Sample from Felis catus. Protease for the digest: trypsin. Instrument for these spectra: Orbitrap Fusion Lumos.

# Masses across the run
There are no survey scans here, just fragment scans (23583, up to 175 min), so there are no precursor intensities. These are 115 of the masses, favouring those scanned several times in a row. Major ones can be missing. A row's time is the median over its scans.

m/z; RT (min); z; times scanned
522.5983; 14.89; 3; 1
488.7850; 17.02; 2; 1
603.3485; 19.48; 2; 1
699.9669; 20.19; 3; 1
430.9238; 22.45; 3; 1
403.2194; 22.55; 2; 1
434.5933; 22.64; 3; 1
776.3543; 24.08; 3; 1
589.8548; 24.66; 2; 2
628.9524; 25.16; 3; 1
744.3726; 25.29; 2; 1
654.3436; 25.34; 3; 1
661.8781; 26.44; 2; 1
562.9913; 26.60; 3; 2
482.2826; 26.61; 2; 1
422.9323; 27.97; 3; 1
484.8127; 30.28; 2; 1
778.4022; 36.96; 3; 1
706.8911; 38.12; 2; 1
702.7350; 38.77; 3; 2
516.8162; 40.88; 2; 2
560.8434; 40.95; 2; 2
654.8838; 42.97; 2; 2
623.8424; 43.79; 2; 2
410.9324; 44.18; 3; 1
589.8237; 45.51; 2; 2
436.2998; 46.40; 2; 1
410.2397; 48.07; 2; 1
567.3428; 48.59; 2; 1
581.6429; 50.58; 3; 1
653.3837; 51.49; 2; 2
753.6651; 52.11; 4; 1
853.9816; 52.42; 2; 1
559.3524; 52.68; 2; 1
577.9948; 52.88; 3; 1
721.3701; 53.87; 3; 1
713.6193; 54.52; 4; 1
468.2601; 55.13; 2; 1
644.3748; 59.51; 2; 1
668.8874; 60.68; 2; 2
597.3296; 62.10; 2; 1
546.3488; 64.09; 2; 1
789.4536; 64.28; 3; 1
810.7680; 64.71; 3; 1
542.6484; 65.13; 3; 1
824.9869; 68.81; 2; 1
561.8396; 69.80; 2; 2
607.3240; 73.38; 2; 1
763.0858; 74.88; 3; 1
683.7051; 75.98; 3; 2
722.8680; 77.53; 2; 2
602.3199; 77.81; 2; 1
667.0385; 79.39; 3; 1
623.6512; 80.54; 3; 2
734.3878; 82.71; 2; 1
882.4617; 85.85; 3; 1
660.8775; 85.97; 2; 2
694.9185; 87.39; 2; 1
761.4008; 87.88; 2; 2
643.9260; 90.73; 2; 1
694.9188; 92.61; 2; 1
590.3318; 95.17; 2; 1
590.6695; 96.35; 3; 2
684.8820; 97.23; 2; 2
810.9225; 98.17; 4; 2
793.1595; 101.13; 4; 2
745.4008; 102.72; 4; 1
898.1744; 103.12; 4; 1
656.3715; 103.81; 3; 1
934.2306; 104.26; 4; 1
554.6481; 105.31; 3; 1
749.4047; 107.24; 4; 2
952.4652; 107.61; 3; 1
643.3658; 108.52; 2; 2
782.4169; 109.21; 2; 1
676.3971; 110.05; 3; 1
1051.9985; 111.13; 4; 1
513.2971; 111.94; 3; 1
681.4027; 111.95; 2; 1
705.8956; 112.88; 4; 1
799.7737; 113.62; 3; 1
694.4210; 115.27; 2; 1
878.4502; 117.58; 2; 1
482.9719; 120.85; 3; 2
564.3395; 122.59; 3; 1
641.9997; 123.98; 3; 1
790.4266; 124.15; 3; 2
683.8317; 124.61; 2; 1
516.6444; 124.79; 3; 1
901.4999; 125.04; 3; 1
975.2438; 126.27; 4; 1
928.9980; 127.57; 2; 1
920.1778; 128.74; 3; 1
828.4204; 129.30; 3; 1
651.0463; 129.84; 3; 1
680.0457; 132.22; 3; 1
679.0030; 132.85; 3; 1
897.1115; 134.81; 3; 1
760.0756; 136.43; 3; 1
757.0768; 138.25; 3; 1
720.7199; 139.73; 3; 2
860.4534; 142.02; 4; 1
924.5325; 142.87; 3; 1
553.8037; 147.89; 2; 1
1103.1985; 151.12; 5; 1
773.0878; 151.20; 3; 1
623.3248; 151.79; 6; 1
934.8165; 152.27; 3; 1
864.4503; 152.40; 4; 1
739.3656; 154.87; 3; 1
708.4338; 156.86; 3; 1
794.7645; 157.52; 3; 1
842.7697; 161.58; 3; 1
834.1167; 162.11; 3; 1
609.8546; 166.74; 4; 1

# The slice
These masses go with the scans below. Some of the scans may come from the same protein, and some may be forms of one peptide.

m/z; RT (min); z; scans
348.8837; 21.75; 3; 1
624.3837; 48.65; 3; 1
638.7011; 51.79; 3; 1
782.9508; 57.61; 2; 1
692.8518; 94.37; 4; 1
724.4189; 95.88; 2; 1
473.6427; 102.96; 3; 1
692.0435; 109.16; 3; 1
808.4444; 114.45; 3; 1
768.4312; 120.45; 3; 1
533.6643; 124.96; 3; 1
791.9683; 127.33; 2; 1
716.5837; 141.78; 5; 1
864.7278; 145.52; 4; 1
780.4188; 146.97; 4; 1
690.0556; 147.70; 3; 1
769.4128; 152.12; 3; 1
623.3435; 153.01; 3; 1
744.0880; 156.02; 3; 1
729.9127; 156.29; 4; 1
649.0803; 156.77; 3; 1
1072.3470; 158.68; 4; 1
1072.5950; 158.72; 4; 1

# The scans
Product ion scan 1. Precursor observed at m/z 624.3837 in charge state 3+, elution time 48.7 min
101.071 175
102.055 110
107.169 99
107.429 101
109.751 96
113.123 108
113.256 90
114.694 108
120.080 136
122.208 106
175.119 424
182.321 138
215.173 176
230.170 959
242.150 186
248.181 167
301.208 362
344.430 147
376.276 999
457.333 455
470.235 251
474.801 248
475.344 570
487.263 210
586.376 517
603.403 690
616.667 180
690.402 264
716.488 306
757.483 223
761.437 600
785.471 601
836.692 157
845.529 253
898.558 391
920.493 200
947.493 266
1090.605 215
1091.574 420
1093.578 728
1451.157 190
Top hit: K[TMT6plex]VEAQLQELQVK[TMT6plex]
Est. probability: 0.99
Other contenders: none
Labelled peaks: 376.276: y1, 475.344: y2, 603.403: y3, 716.488: y4, 845.529: y5, 457.333: b2, 586.376: b3, 785.471: b5, 898.558: b6, 101.071: immonium Q, 102.055: immonium E, 230.170: tag ion

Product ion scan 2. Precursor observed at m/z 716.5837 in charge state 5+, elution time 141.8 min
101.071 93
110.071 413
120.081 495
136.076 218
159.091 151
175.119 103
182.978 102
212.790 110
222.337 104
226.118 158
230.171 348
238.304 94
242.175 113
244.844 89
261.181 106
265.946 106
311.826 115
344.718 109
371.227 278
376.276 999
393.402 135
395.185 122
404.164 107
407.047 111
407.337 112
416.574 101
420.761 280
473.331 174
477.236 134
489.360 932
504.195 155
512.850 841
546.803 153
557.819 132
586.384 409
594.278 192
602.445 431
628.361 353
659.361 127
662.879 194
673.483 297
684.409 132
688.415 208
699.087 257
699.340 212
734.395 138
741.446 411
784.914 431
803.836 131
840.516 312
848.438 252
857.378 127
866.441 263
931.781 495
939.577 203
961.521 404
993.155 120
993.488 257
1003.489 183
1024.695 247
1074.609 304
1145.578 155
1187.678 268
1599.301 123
Top hit: [TMT6plex]-FEVENLILHEDYSADTLAHHNDIALLK[TMT6plex]
Est. probability: 0.99
Other contenders: none
Labelled peaks: 376.276: y1, 489.360: y2, 602.445: y3, 673.483: y4, 734.395: b4, 848.438: b5, 961.521: b6, 1074.609: b7, 1187.678: b8, 662.879: b9^2+, 784.914: b11^2+, 866.441: b12^2+, 1145.578: b18^2+, 931.781: b22^3+, 993.155: b24^3+, 504.195: int(HHND), 110.071: immonium H, 120.081: immonium F, 136.076: immonium Y, 230.171: tag ion, 993.488: b24^3+ 13C

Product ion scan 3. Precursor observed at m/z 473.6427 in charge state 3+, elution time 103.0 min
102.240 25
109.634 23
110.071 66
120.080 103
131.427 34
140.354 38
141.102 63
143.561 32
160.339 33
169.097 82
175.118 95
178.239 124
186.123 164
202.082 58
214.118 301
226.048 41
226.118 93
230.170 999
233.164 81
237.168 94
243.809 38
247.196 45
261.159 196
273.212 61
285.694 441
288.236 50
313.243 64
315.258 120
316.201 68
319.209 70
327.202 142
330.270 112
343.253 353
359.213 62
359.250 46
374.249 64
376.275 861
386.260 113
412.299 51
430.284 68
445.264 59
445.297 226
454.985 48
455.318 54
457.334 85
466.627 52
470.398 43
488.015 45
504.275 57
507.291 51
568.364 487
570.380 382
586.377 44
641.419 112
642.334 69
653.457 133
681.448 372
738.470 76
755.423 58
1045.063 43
Top hit: [TMT6plex]-IPQLPAPPK[TMT6plex]
Est. probability: 0.99
Other contenders: none
Labelled peaks: 376.275: y1, 237.168: y2^2+, 570.380: y3, 285.694: y3^2+, 641.419: y4, 738.470: y5, 343.253: b1, 568.364: b3, 681.448: b4, 359.250: y1-17, 455.318: y2-18, 315.258: a1, 653.457: a4, 141.102: int(PA-28), 169.097: int(PA), 226.118: int(PQ), 507.291: int(PQLPA), 230.170: tag ion

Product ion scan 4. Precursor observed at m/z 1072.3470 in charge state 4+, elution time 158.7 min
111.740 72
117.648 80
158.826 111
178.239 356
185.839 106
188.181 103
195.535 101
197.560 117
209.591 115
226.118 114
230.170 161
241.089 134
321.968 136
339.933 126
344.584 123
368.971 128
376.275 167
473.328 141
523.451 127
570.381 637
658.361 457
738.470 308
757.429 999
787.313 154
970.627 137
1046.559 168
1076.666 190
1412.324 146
Top hit: [TMT6plex]-AEEVVPPALYQFSQYVC[Carbamidomethyl]EQTGLK[TMT6plex]IPQLPAPPK[TMT6plex] via the M+1 peak
Est. probability: 0.60
Other contenders: none
Labelled peaks: 376.275: y1, 473.328: y2, 570.381: y3, 738.470: y5, 1076.666: y8, 658.361: b4, 757.429: b5, 226.118: int(PQ), 230.170: tag ion

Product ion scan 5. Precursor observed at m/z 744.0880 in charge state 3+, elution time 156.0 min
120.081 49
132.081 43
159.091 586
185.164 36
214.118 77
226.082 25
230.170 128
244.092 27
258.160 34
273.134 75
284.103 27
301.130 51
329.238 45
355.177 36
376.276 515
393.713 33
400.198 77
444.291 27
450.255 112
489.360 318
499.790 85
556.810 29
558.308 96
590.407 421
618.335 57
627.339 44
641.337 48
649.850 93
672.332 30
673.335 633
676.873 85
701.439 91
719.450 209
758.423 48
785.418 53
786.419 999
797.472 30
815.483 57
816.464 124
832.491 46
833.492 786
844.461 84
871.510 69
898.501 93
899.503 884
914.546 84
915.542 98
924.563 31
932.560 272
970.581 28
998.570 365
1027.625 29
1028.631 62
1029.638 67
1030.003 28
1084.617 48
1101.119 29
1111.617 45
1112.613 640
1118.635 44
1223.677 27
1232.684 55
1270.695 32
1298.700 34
Top hit: [TMT6plex]-VNDDIIVNWVNETLK[TMT6plex]
Est. probability: 0.99
Other contenders: none
Labelled peaks: 376.276: y1, 489.360: y2, 590.407: y3, 719.450: y4, 833.492: y5, 932.560: y6, 1118.635: y7, 1232.684: y8, 329.238: b1, 558.308: b3, 673.335: b4, 786.419: b5, 899.503: b6, 998.570: b7, 1112.613: b8, 1298.700: b9, 701.439: y4-18, 815.483: y5-18, 816.464: y5-17, 914.546: y6-18, 915.542: y6-17, 758.423: a5, 871.510: a6, 970.581: a7, 1084.617: a8, 1270.695: a9, 214.118: int(VN), 226.082: int(NE-18), 244.092: int(NE), 273.134: int(NW-28), 301.130: int(NW), 400.198: int(VNW), 159.091: immonium W, 230.170: tag ion

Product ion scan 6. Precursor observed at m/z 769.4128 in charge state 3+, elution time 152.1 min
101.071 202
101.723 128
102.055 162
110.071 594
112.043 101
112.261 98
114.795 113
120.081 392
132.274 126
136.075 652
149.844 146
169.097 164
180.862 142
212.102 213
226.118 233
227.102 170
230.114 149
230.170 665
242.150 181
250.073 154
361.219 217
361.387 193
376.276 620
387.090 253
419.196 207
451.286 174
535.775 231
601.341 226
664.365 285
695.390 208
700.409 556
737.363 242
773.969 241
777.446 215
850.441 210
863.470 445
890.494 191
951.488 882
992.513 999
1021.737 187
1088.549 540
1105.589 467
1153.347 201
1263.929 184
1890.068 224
Top hit: [TMT6plex]-EIEVYELLHTLNFDSVR
Est. probability: 0.99
Other contenders: none
Labelled peaks: 361.219: y3, 737.363: y6, 850.441: y7, 951.488: y8, 1088.549: y9, 601.341: b3, 700.409: b4, 863.470: b5, 992.513: b6, 1105.589: b7, 230.114: y4-17^2+, 535.775: y9-18^2+, 102.055: immonium E, 110.071: immonium H, 120.081: immonium F, 136.075: immonium Y, 230.170: tag ion

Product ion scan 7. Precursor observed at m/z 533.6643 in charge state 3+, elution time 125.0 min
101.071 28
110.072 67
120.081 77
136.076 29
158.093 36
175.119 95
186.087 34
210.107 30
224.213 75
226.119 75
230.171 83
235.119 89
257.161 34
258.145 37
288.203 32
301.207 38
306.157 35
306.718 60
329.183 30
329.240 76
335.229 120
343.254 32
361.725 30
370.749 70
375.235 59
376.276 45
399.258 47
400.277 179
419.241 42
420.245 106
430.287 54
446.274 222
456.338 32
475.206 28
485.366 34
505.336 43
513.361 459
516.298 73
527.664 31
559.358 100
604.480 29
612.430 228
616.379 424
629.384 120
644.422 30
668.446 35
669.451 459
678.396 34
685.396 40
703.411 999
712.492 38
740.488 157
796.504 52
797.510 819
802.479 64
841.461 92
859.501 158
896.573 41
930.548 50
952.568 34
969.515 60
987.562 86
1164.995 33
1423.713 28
Top hit: [TMT6plex]-VAIVGAGVSGLASIR
Est. probability: 0.99
Other contenders: none
Labelled peaks: 175.119: y1, 288.203: y2, 375.235: y3, 446.274: y4, 559.358: y5, 616.379: y6, 703.411: y7, 802.479: y8, 859.501: y9, 987.562: y11, 329.240: b1, 400.277: b2, 513.361: b3, 612.430: b4, 669.451: b5, 740.488: b6, 797.510: b7, 896.573: b8, 158.093: y1-17, 685.396: y7-18, 485.366: a3, 712.492: a6, 527.664: precursor-18^3+, 186.087: int(GAG), 258.145: int(SGL), 329.183: int(SGLA), 230.171: tag ion

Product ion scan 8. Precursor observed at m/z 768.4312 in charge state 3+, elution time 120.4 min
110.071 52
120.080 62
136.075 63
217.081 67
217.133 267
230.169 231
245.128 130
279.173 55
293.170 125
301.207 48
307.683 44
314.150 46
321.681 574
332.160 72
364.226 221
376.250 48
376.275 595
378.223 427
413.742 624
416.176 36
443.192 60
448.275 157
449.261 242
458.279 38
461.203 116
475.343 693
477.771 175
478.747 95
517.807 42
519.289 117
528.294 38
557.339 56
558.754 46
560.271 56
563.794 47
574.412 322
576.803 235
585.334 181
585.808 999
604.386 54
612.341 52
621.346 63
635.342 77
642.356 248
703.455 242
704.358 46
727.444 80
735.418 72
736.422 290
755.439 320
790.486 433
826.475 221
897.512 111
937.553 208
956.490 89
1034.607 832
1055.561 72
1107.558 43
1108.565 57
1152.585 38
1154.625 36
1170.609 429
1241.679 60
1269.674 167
Top hit: [TMT6plex]-AFHGLAAGTDVPFSEVVK[TMT6plex]
Est. probability: 0.99
Other contenders: none
Labelled peaks: 376.275: y1, 475.343: y2, 574.412: y3, 703.455: y4, 790.486: y5, 937.553: y6, 1034.607: y7, 517.807: y7^2+, 301.207: b1, 448.275: b2, 585.334: b3, 293.170: b3^2+, 642.356: b4, 321.681: b4^2+, 755.439: b5, 378.223: b5^2+, 826.475: b6, 413.742: b6^2+, 897.512: b7, 449.261: b7^2+, 477.771: b8^2+, 528.294: b9^2+, 1170.609: b10, 585.808: b10^2+, 1269.674: b11, 635.342: b11^2+, 519.289: b9-18^2+, 576.803: b10-18^2+, 557.339: a3, 727.444: a5, 1241.679: a11, 217.081: int(TD), 217.133: int(PF-28), 245.128: int(PF), 314.150: int(PFS-18), 332.160: int(PFS), 461.203: int(PFSE), 560.271: int(PFSEV), 110.071: immonium H, 120.080: immonium F, 230.169: tag ion

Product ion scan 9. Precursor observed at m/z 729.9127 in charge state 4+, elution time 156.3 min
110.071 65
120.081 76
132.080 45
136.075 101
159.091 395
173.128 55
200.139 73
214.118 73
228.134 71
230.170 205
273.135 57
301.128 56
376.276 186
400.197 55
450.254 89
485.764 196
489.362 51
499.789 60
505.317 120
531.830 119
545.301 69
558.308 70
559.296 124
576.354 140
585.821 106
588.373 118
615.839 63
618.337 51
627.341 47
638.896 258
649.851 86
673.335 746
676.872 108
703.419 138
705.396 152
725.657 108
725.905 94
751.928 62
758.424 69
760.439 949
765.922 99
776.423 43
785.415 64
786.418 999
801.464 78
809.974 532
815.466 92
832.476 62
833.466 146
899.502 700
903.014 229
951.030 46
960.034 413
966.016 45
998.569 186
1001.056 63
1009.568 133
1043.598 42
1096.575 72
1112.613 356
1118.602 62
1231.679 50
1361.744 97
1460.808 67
Compared with scan 5, the neutral mass is about 686.38 Da heavier. Recurring here: that scan's b3, b4, b5, b6, b7, b8 and y1.
Top hit: [TMT6plex]-VNDDIIVNWVNETLK[TMT6plex]EAEK[TMT6plex]
Est. probability: 0.99
Other contenders: none
Labelled peaks: 376.276: y1, 505.317: y2, 576.354: y3, 705.396: y4, 531.830: y5^2+, 588.373: y6^2+, 638.896: y7^2+, 703.419: y8^2+, 760.439: y9^2+, 809.974: y10^2+, 903.014: y11^2+, 960.034: y12^2+, 1009.568: y13^2+, 558.308: b3, 673.335: b4, 786.418: b5, 899.502: b6, 998.569: b7, 1112.613: b8, 751.928: y9-17^2+, 801.464: y10-17^2+, 951.030: y12-18^2+, 1001.056: y13-17^2+, 758.424: a5, 725.657: precursor-17^4+, 214.118: int(VN), 273.135: int(NW-28), 301.128: int(NW), 400.197: int(VNW), 159.091: immonium W, 230.170: tag ion, 725.905: precursor-17^4+ 13C

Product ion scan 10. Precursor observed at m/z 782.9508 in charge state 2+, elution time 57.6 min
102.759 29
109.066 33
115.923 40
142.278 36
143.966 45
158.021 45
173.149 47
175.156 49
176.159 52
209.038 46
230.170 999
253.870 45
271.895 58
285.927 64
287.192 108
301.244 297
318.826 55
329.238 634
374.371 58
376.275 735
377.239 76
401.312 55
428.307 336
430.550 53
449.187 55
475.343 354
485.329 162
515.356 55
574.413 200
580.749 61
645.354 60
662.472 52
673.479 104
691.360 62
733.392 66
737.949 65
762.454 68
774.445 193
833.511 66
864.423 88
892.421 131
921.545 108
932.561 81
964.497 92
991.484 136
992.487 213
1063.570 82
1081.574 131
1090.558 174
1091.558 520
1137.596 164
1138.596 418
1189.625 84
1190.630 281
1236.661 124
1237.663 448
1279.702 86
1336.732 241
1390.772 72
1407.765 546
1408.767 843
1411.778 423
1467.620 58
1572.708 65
Top hit: [TMT6plex]-VVGC[Carbamidomethyl]SC[Carbamidomethyl]VVVK[TMT6plex]
Est. probability: 0.99
Other contenders: none
Labelled peaks: 376.275: y1, 475.343: y2, 574.413: y3, 673.479: y4, 833.511: y5, 1137.596: y8, 1236.661: y9, 329.238: b1, 428.307: b2, 485.329: b3, 645.354: b4, 892.421: b6, 991.484: b7, 1090.558: b8, 1189.625: b9, 301.244: a1, 864.423: a6, 230.170: tag ion
Probably co-isolated: [TMT6plex]-GPSYGLSAEVK[TMT6plex] (2+, m/z 783.45): 691.360: b5, 762.454: y5, 932.561: y7, 1091.558: b9, 1190.630: b10, 1279.702: y10

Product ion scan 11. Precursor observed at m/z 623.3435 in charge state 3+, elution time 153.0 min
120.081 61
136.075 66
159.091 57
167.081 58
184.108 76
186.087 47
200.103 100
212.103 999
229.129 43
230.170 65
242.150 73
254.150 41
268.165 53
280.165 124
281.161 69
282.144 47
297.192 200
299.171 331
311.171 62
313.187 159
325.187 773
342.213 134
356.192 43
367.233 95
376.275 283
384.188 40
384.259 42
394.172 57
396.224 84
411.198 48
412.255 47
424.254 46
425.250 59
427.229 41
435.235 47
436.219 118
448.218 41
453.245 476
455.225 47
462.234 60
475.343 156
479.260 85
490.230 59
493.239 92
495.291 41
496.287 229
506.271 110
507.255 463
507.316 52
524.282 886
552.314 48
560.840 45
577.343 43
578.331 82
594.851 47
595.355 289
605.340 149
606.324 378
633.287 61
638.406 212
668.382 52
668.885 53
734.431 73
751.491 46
Top hit: NALPSFVSDWLYVK[TMT6plex]
Est. probability: 0.99
Other contenders: none
Labelled peaks: 376.275: y1, 475.343: y2, 638.406: y3, 751.491: y4, 186.087: b2, 299.171: b3, 396.224: b4, 281.161: b3-18, 282.144: b3-17, 120.081: immonium F, 136.075: immonium Y, 159.091: immonium W, 230.170: tag ion

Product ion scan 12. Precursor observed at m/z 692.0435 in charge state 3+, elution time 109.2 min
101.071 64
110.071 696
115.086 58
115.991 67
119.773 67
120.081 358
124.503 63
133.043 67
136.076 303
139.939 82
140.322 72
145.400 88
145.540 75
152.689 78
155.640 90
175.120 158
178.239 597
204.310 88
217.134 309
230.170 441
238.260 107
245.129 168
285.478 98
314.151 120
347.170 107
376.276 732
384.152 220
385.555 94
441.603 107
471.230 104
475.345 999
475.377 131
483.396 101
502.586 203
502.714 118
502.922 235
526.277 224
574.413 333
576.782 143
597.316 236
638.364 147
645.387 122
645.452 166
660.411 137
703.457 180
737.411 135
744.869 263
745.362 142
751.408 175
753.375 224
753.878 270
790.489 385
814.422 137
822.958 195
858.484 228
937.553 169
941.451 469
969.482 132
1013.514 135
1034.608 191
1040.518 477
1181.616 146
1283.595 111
Relative to scan 8, this peptide measures about 229.16 Da lighter. Recurring here: that scan's y1, y2, y3, y4, y5, y6 and y7. Moved by the same mass, divided by the ion's charge: scan 8's b5 to 526.277, b6 to 597.316, b10 to 941.451, b10^2+ to 471.230, b11 to 1040.518.
Top hit: AFHGLAAGTDVPFSEVVK[TMT6plex]
Est. probability: 0.99
Other contenders: none
Labelled peaks: 376.276: y1, 475.345: y2, 574.413: y3, 703.457: y4, 790.489: y5, 937.553: y6, 1034.608: y7, 526.277: b5, 597.316: b6, 941.451: b10, 471.230: b10^2+, 1040.518: b11, 822.958: y14-17^2+, 217.134: int(PF-28), 245.129: int(PF), 110.071: immonium H, 120.081: immonium F, 230.170: tag ion

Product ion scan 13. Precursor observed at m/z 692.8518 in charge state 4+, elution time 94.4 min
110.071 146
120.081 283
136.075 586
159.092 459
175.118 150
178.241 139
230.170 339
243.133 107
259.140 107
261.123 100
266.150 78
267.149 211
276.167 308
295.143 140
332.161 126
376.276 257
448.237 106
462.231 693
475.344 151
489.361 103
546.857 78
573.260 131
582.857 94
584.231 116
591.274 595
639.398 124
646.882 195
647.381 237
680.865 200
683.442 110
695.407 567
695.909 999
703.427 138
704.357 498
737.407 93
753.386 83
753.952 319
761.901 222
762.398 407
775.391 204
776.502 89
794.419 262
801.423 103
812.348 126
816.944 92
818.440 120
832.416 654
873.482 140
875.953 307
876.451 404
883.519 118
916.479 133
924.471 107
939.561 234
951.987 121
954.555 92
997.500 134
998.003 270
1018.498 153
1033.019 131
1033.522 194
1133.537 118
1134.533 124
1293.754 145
Top hit: YPALHK[TMT6plex]PENQDIDWGALEGETR
Est. probability: 0.99
Other contenders: none
Labelled peaks: 175.118: y1, 276.167: y2, 462.231: y4, 591.274: y5, 704.357: y6, 775.391: y7, 832.416: y8, 1018.498: y9, 261.123: b2, 332.161: b3, 939.561: b6, 761.901: b11^2+, 818.440: b12^2+, 875.953: b13^2+, 997.500: b15^2+, 1033.019: b16^2+, 259.140: y2-17, 573.260: y5-18, 753.386: b11-17^2+, 243.133: int(LE), 584.231: int(PENQD), 776.502: int(PALHK[TMT6plex]), 110.071: immonium H, 136.075: immonium Y, 159.092: immonium W, 230.170: tag ion, 762.398: b11^2+ 13C, 876.451: b13^2+ 13C, 998.003: b15^2+ 13C, 1033.522: b16^2+ 13C

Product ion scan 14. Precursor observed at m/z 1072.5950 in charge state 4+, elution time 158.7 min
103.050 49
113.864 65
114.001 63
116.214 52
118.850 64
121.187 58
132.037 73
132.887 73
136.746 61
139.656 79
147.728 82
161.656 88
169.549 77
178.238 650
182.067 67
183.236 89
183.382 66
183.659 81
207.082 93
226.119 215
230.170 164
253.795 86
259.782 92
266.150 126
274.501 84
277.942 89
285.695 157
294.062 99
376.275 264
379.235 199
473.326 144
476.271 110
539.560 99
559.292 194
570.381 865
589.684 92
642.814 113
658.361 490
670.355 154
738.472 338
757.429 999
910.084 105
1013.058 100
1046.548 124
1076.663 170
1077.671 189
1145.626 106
Top hit: [TMT6plex]-AEEVVPPALYQFSQYVC[Carbamidomethyl]EQTGLK[TMT6plex]IPQLPAPPK[TMT6plex] via the M+2 peak
Est. probability: 0.90
Other contenders: none
Labelled peaks: 376.275: y1, 473.326: y2, 570.381: y3, 285.695: y3^2+, 738.472: y5, 1076.663: y8, 559.292: b3, 658.361: b4, 757.429: b5, 226.119: int(PQ), 266.150: int(PPA), 379.235: int(PPAL), 670.355: int(PPALYQ), 230.170: tag ion, 1077.671: y8 13C

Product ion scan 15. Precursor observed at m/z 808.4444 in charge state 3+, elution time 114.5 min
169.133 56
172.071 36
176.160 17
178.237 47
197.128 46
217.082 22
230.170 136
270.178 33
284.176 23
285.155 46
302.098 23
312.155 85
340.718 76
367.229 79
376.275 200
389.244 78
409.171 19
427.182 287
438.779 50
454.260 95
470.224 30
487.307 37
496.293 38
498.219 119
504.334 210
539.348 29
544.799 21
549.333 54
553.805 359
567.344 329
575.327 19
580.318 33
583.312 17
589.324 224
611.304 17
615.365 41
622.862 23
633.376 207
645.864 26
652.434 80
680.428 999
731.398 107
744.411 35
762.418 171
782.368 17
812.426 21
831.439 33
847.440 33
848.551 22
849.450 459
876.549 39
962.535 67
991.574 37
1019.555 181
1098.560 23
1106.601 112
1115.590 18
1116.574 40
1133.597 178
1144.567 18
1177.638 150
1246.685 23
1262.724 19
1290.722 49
Top hit: not identified

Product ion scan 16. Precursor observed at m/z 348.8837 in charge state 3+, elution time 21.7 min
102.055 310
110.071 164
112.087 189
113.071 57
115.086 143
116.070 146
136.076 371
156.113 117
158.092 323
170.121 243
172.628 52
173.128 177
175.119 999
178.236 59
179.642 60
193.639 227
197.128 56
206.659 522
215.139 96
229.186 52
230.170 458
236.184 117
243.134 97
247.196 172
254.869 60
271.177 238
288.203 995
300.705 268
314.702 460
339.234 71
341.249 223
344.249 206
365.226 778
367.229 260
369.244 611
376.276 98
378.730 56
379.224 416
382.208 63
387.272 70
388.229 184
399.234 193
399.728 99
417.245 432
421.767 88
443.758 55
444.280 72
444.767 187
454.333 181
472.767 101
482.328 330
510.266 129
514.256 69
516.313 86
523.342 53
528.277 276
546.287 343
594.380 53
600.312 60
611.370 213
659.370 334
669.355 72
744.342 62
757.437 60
Top hit: AAQK[TMT6plex]EIR
Est. probability: 0.80
Other contenders: none
Labelled peaks: 175.119: y1, 288.203: y2, 417.245: y3, 314.702: b4^2+, 757.437: b5, 379.224: b5^2+, 158.092: y1-17, 271.177: y2-17, 399.234: y3-18, 611.370: b4-17, 115.086: a2, 102.055: immonium E, 112.087: immonium R-17, 230.170: tag ion

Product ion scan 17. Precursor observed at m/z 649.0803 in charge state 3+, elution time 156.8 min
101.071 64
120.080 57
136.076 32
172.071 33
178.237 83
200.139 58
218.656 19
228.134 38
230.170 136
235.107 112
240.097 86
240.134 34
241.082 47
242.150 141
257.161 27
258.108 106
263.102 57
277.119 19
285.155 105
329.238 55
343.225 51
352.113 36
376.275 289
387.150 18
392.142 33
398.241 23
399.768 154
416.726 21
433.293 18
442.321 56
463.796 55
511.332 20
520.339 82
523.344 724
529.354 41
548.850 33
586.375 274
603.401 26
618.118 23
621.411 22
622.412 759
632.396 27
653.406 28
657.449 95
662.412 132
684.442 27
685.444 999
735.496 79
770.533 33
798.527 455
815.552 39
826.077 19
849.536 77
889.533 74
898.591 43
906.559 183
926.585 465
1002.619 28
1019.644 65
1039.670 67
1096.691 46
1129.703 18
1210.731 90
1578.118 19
Top hit: [TMT6plex]-VISGVLQLGNIVFK[TMT6plex]
Est. probability: 0.99
Other contenders: none
Labelled peaks: 376.275: y1, 523.344: y2, 622.412: y3, 735.496: y4, 849.536: y5, 906.559: y6, 1019.644: y7, 329.238: b1, 442.321: b2, 529.354: b3, 586.375: b4, 685.444: b5, 798.527: b6, 926.585: b7, 1039.670: b8, 1096.691: b9, 1210.731: b10, 889.533: y6-17, 1002.619: y7-17, 657.449: a5, 770.533: a6, 898.591: a7, 172.071: int(GN), 200.139: int(NI-28), 228.134: int(NI), 242.150: int(LQ), 285.155: int(LGN), 398.241: int(GVLQ), 101.071: immonium Q, 120.080: immonium F, 230.170: tag ion

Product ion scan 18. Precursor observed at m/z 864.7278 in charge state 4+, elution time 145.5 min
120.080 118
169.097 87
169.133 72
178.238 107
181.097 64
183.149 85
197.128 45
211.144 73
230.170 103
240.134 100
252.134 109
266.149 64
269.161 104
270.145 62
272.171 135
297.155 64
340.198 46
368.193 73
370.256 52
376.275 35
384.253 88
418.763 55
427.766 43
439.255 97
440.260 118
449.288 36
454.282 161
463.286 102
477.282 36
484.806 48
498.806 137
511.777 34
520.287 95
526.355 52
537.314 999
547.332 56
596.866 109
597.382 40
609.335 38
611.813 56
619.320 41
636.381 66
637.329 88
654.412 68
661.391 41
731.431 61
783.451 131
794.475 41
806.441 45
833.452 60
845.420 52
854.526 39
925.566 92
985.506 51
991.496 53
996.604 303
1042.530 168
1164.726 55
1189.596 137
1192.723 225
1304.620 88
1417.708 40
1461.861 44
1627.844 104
Top hit: K[TMT6plex]PAAGLSAAPVPTAPAAGAPLLDFGSDFVPPAPR
Est. probability: 0.95
Other contenders: [TMT6plex]-KPAAGLSAAPVPTAPAAGAPLLDFGSDFVPPAPR 0.05
Positional isomers that this scan does not fully resolve.
Labelled peaks for the leading candidate: 272.171: y2, 440.260: y4, 537.314: y5, 269.161: y5^2+, 636.381: y6, 783.451: y7, 985.506: y9, 1042.530: y10, 1189.596: y11, 1304.620: y12, 1417.708: y13, 1627.844: y15, 526.355: b3, 654.412: b5, 384.253: b6^2+, 854.526: b7, 427.766: b7^2+, 925.566: b8, 463.286: b8^2+, 996.604: b9, 498.806: b9^2+, 547.332: b10^2+, 1192.723: b11, 596.866: b11^2+, 1461.861: b14, 731.431: b14^2+, 520.287: y5-17, 418.763: b7-18^2+, 454.282: b8-18^2+, 1164.726: a11, 169.097: int(PA), 169.133: int(PV-28), 183.149: int(PL-28), 197.128: int(PV), 211.144: int(PL), 240.134: int(PAA), 252.134: int(PTA-18), 266.149: int(PPA), 270.145: int(PTA), 297.155: int(PAAG), 368.193: int(PAAGA), 439.255: int(PLLD), 120.080: immonium F, 230.170: tag ion

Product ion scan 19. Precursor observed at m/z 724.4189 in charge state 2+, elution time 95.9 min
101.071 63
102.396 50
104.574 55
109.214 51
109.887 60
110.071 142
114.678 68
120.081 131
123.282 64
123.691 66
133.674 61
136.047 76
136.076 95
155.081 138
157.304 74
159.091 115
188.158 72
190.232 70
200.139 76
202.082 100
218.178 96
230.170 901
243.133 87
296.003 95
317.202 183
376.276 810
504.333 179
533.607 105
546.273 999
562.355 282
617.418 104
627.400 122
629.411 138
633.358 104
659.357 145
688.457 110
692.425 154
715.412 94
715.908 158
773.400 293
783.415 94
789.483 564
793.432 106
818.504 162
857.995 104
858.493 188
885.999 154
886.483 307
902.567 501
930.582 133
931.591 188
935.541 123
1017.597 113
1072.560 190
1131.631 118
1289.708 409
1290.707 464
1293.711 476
Top hit: [TMT6plex]-SNDIGGLWK[TMT6plex]
Est. probability: 0.99
Other contenders: none
Labelled peaks: 376.276: y1, 562.355: y2, 789.483: y5, 902.567: y6, 1017.597: y7, 1131.631: y8, 317.202: b1, 546.273: b3, 659.357: b4, 773.400: b6, 886.483: b7, 1072.560: b8, 858.493: a7, 715.412: precursor-18^2+, 715.908: precursor-17^2+, 159.091: immonium W, 230.170: tag ion

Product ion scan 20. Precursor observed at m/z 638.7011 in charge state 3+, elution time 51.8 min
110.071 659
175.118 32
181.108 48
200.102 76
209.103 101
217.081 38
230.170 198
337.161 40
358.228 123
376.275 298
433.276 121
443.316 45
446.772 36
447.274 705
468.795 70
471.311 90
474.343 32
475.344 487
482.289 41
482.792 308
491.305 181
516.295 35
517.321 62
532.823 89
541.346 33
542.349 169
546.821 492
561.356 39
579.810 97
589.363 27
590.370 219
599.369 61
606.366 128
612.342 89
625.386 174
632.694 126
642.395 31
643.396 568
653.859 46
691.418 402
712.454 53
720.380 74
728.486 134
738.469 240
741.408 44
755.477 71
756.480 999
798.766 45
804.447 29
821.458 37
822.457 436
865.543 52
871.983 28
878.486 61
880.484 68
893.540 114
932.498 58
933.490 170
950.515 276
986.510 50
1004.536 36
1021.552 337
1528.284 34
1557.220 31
Top hit: [TMT6plex]-QIATLHAQMTDVK[TMT6plex]
Est. probability: 0.99
Other contenders: none
Labelled peaks: 376.275: y1, 475.344: y2, 590.370: y3, 691.418: y4, 822.457: y5, 950.515: y6, 1021.552: y7, 579.810: y8^2+, 358.228: b1, 471.311: b2, 542.349: b3, 643.396: b4, 756.480: b5, 893.540: b6, 447.274: b6^2+, 482.792: b7^2+, 546.821: b8^2+, 612.342: b9^2+, 720.380: b11^2+, 804.447: y5-18, 932.498: y6-18, 933.490: y6-17, 1004.536: y7-17, 625.386: b4-18, 738.469: b5-18, 653.859: b10-18^2+, 443.316: a2, 728.486: a5, 865.543: a6, 632.694: precursor-18^3+, 181.108: int(HA-28), 200.102: int(AQ), 209.103: int(HA), 217.081: int(TD), 337.161: int(HAQ), 110.071: immonium H, 230.170: tag ion

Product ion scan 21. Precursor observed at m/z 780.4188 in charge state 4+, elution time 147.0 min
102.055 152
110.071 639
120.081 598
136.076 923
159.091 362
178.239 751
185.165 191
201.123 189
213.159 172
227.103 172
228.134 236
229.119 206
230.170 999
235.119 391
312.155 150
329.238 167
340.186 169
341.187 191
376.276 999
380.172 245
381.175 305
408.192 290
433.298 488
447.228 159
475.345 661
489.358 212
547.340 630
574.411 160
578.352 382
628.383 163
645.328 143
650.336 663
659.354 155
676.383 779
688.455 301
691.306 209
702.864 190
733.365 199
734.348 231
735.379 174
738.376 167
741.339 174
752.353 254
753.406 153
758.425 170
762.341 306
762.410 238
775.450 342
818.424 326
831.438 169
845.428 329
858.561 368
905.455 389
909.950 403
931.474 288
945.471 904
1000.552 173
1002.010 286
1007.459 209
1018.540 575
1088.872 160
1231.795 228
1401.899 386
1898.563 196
Top hit: SGFEPASLK[TMT6plex]EEVGEEAIVELVENGK[TMT6plex]
Est. probability: 0.90
Other contenders: none
Labelled peaks: 376.276: y1, 433.298: y2, 547.340: y3, 676.383: y4, 775.450: y5, 702.864: b11^2+, 845.428: b14^2+, 909.950: b15^2+, 945.471: b16^2+, 1002.010: b17^2+, 659.354: y4-17, 758.425: y5-17, 1000.552: y7-17, 102.055: immonium E, 120.081: immonium F, 230.170: tag ion

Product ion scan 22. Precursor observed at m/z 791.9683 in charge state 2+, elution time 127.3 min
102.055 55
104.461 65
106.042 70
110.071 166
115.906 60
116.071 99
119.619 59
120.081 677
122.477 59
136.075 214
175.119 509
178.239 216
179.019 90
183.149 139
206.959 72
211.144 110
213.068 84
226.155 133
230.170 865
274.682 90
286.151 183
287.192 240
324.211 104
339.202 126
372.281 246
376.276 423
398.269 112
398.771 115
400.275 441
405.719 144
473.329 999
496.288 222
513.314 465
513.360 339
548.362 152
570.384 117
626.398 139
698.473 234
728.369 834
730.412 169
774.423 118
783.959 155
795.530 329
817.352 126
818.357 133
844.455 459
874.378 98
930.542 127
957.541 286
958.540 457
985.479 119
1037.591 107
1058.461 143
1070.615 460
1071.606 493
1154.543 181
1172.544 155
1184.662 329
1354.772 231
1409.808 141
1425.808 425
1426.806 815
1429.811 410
Top hit: [TMT6plex]-GLLGC[Carbamidomethyl]NIIPLQR
Est. probability: 0.99
Other contenders: none
Labelled peaks: 175.119: y1, 513.314: y4, 626.398: y5, 287.192: b1, 400.275: b2, 513.360: b3, 570.384: b4, 730.412: b5, 844.455: b6, 957.541: b7, 1070.615: b8, 286.151: y2-17, 496.288: y4-17, 372.281: a2, 339.202: int(PLQ), 230.170: tag ion

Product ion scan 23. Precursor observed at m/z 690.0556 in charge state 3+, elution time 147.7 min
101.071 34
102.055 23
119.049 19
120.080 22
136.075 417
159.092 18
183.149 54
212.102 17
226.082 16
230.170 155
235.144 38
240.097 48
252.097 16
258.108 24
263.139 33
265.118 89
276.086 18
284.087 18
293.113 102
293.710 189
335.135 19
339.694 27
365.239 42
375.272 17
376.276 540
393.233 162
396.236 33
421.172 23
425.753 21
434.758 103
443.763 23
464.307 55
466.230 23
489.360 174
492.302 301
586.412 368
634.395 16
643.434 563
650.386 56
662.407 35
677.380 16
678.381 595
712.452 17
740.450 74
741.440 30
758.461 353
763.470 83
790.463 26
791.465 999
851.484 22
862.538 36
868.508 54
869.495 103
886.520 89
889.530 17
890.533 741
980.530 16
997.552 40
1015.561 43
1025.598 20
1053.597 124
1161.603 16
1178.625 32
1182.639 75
Top hit: [TMT6plex]-YVWLVYEQN[Deamidated]GPLK[TMT6plex]
Est. probability: 0.99
Other contenders: none
Labelled peaks: 376.276: y1, 489.360: y2, 586.412: y3, 293.710: y3^2+, 643.434: y4, 758.461: y5, 886.520: y6, 443.763: y6^2+, 1015.561: y7, 1178.625: y8, 393.233: b1, 492.302: b2, 678.381: b3, 791.465: b4, 890.533: b5, 1053.597: b6, 1182.639: b7, 741.440: y5-17, 869.495: y6-17, 997.552: y7-18, 1161.603: y8-17, 365.239: a1, 464.307: a2, 650.386: a3, 763.470: a4, 862.538: a5, 1025.598: a6, 235.144: int(VY-28), 240.097: int(EQ-18), 258.108: int(EQ), 263.139: int(VY), 265.118: int(YE-28), 293.113: int(YE), 421.172: int(YEQ), 101.071: immonium Q, 102.055: immonium E, 136.075: immonium Y, 159.092: immonium W, 230.170: tag ion

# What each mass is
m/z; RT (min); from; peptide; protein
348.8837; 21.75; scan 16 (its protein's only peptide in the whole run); AAQK[TMT6plex]EIR (uncertain); ITPR2, if the peptide is right (rests on one peptide)
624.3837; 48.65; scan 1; K[TMT6plex]VEAQLQELQVK[TMT6plex]; MYH9
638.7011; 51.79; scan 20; [TMT6plex]-QIATLHAQMTDVK[TMT6plex]; MYH9
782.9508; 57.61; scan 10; [TMT6plex]-VVGC[Carbamidomethyl]SC[Carbamidomethyl]VVVK[TMT6plex]; RPS12
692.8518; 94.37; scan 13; YPALHK[TMT6plex]PENQDIDWGALEGETR; LCP1
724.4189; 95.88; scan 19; [TMT6plex]-SNDIGGLWK[TMT6plex]; Flavin-containing monooxygenase (A0ABI7WA93)
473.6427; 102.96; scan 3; [TMT6plex]-IPQLPAPPK[TMT6plex]; MICOS complex subunit MIC13 (A0ABI7ZTI4)
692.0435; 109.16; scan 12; AFHGLAAGTDVPFSEVVK[TMT6plex]; XYLB
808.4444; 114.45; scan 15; unassigned; -
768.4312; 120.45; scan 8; [TMT6plex]-AFHGLAAGTDVPFSEVVK[TMT6plex]; XYLB
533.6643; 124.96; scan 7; [TMT6plex]-VAIVGAGVSGLASIR; Flavin-containing monooxygenase (A0ABI7WA93)
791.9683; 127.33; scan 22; [TMT6plex]-GLLGC[Carbamidomethyl]NIIPLQR; 26S proteasome non-ATPase regulatory subunit 9 (A0ABI7Z3T4)
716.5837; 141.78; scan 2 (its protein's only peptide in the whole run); [TMT6plex]-FEVENLILHEDYSADTLAHHNDIALLK[TMT6plex]; PLAU (rests on one peptide)
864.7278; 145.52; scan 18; K[TMT6plex]PAAGLSAAPVPTAPAAGAPLLDFGSDFVPPAPR (site uncertain); RTN4
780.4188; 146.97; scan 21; SGFEPASLK[TMT6plex]EEVGEEAIVELVENGK[TMT6plex]; MYH9
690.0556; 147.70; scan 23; [TMT6plex]-YVWLVYEQN[Deamidated]GPLK[TMT6plex]; PEBP1
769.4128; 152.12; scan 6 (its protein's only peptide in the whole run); [TMT6plex]-EIEVYELLHTLNFDSVR; ATP11C (rests on one peptide)
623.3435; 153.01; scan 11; NALPSFVSDWLYVK[TMT6plex]; Flavin-containing monooxygenase (A0ABI7WA93)
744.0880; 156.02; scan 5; [TMT6plex]-VNDDIIVNWVNETLK[TMT6plex]; LCP1
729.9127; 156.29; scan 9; [TMT6plex]-VNDDIIVNWVNETLK[TMT6plex]EAEK[TMT6plex]; LCP1
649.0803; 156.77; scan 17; [TMT6plex]-VISGVLQLGNIVFK[TMT6plex]; MYH9
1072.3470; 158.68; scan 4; [TMT6plex]-AEEVVPPALYQFSQYVC[Carbamidomethyl]EQTGLK[TMT6plex]IPQLPAPPK[TMT6plex] via the M+1 peak (uncertain); MICOS complex subunit MIC13 (A0ABI7ZTI4), if the peptide is right
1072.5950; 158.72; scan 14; [TMT6plex]-AEEVVPPALYQFSQYVC[Carbamidomethyl]EQTGLK[TMT6plex]IPQLPAPPK[TMT6plex] via the M+2 peak; MICOS complex subunit MIC13 (A0ABI7ZTI4)

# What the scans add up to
- Scans 1, 17, 20 and 21: 4 peptides of Myosin-9 (MYH9, A0ABI7YXZ1). These scans cover residues 39-63, 342-355, 1270-1281 and 1379-1391 of its 1981 residues.
- Scans 3 and 14: 2 peptides of MICOS complex subunit MIC13 (A0ABI7ZTI4). These scans cover residues 236-267 of its 310 residues. Scan 4 may belong here too.
- Scans 5, 9 and 13: 3 peptides of Lymphocyte cytosolic protein 1 (LCP1, A0ABI7ZKA3). These scans cover residues 498-519 and 640-658 of its 751 residues.
- Scans 7, 11 and 19: 3 peptides of Flavin-containing monooxygenase (LOC101086441, A0ABI7WA93). These scans cover residues 5-19, 34-42 and 245-258 of its 532 residues.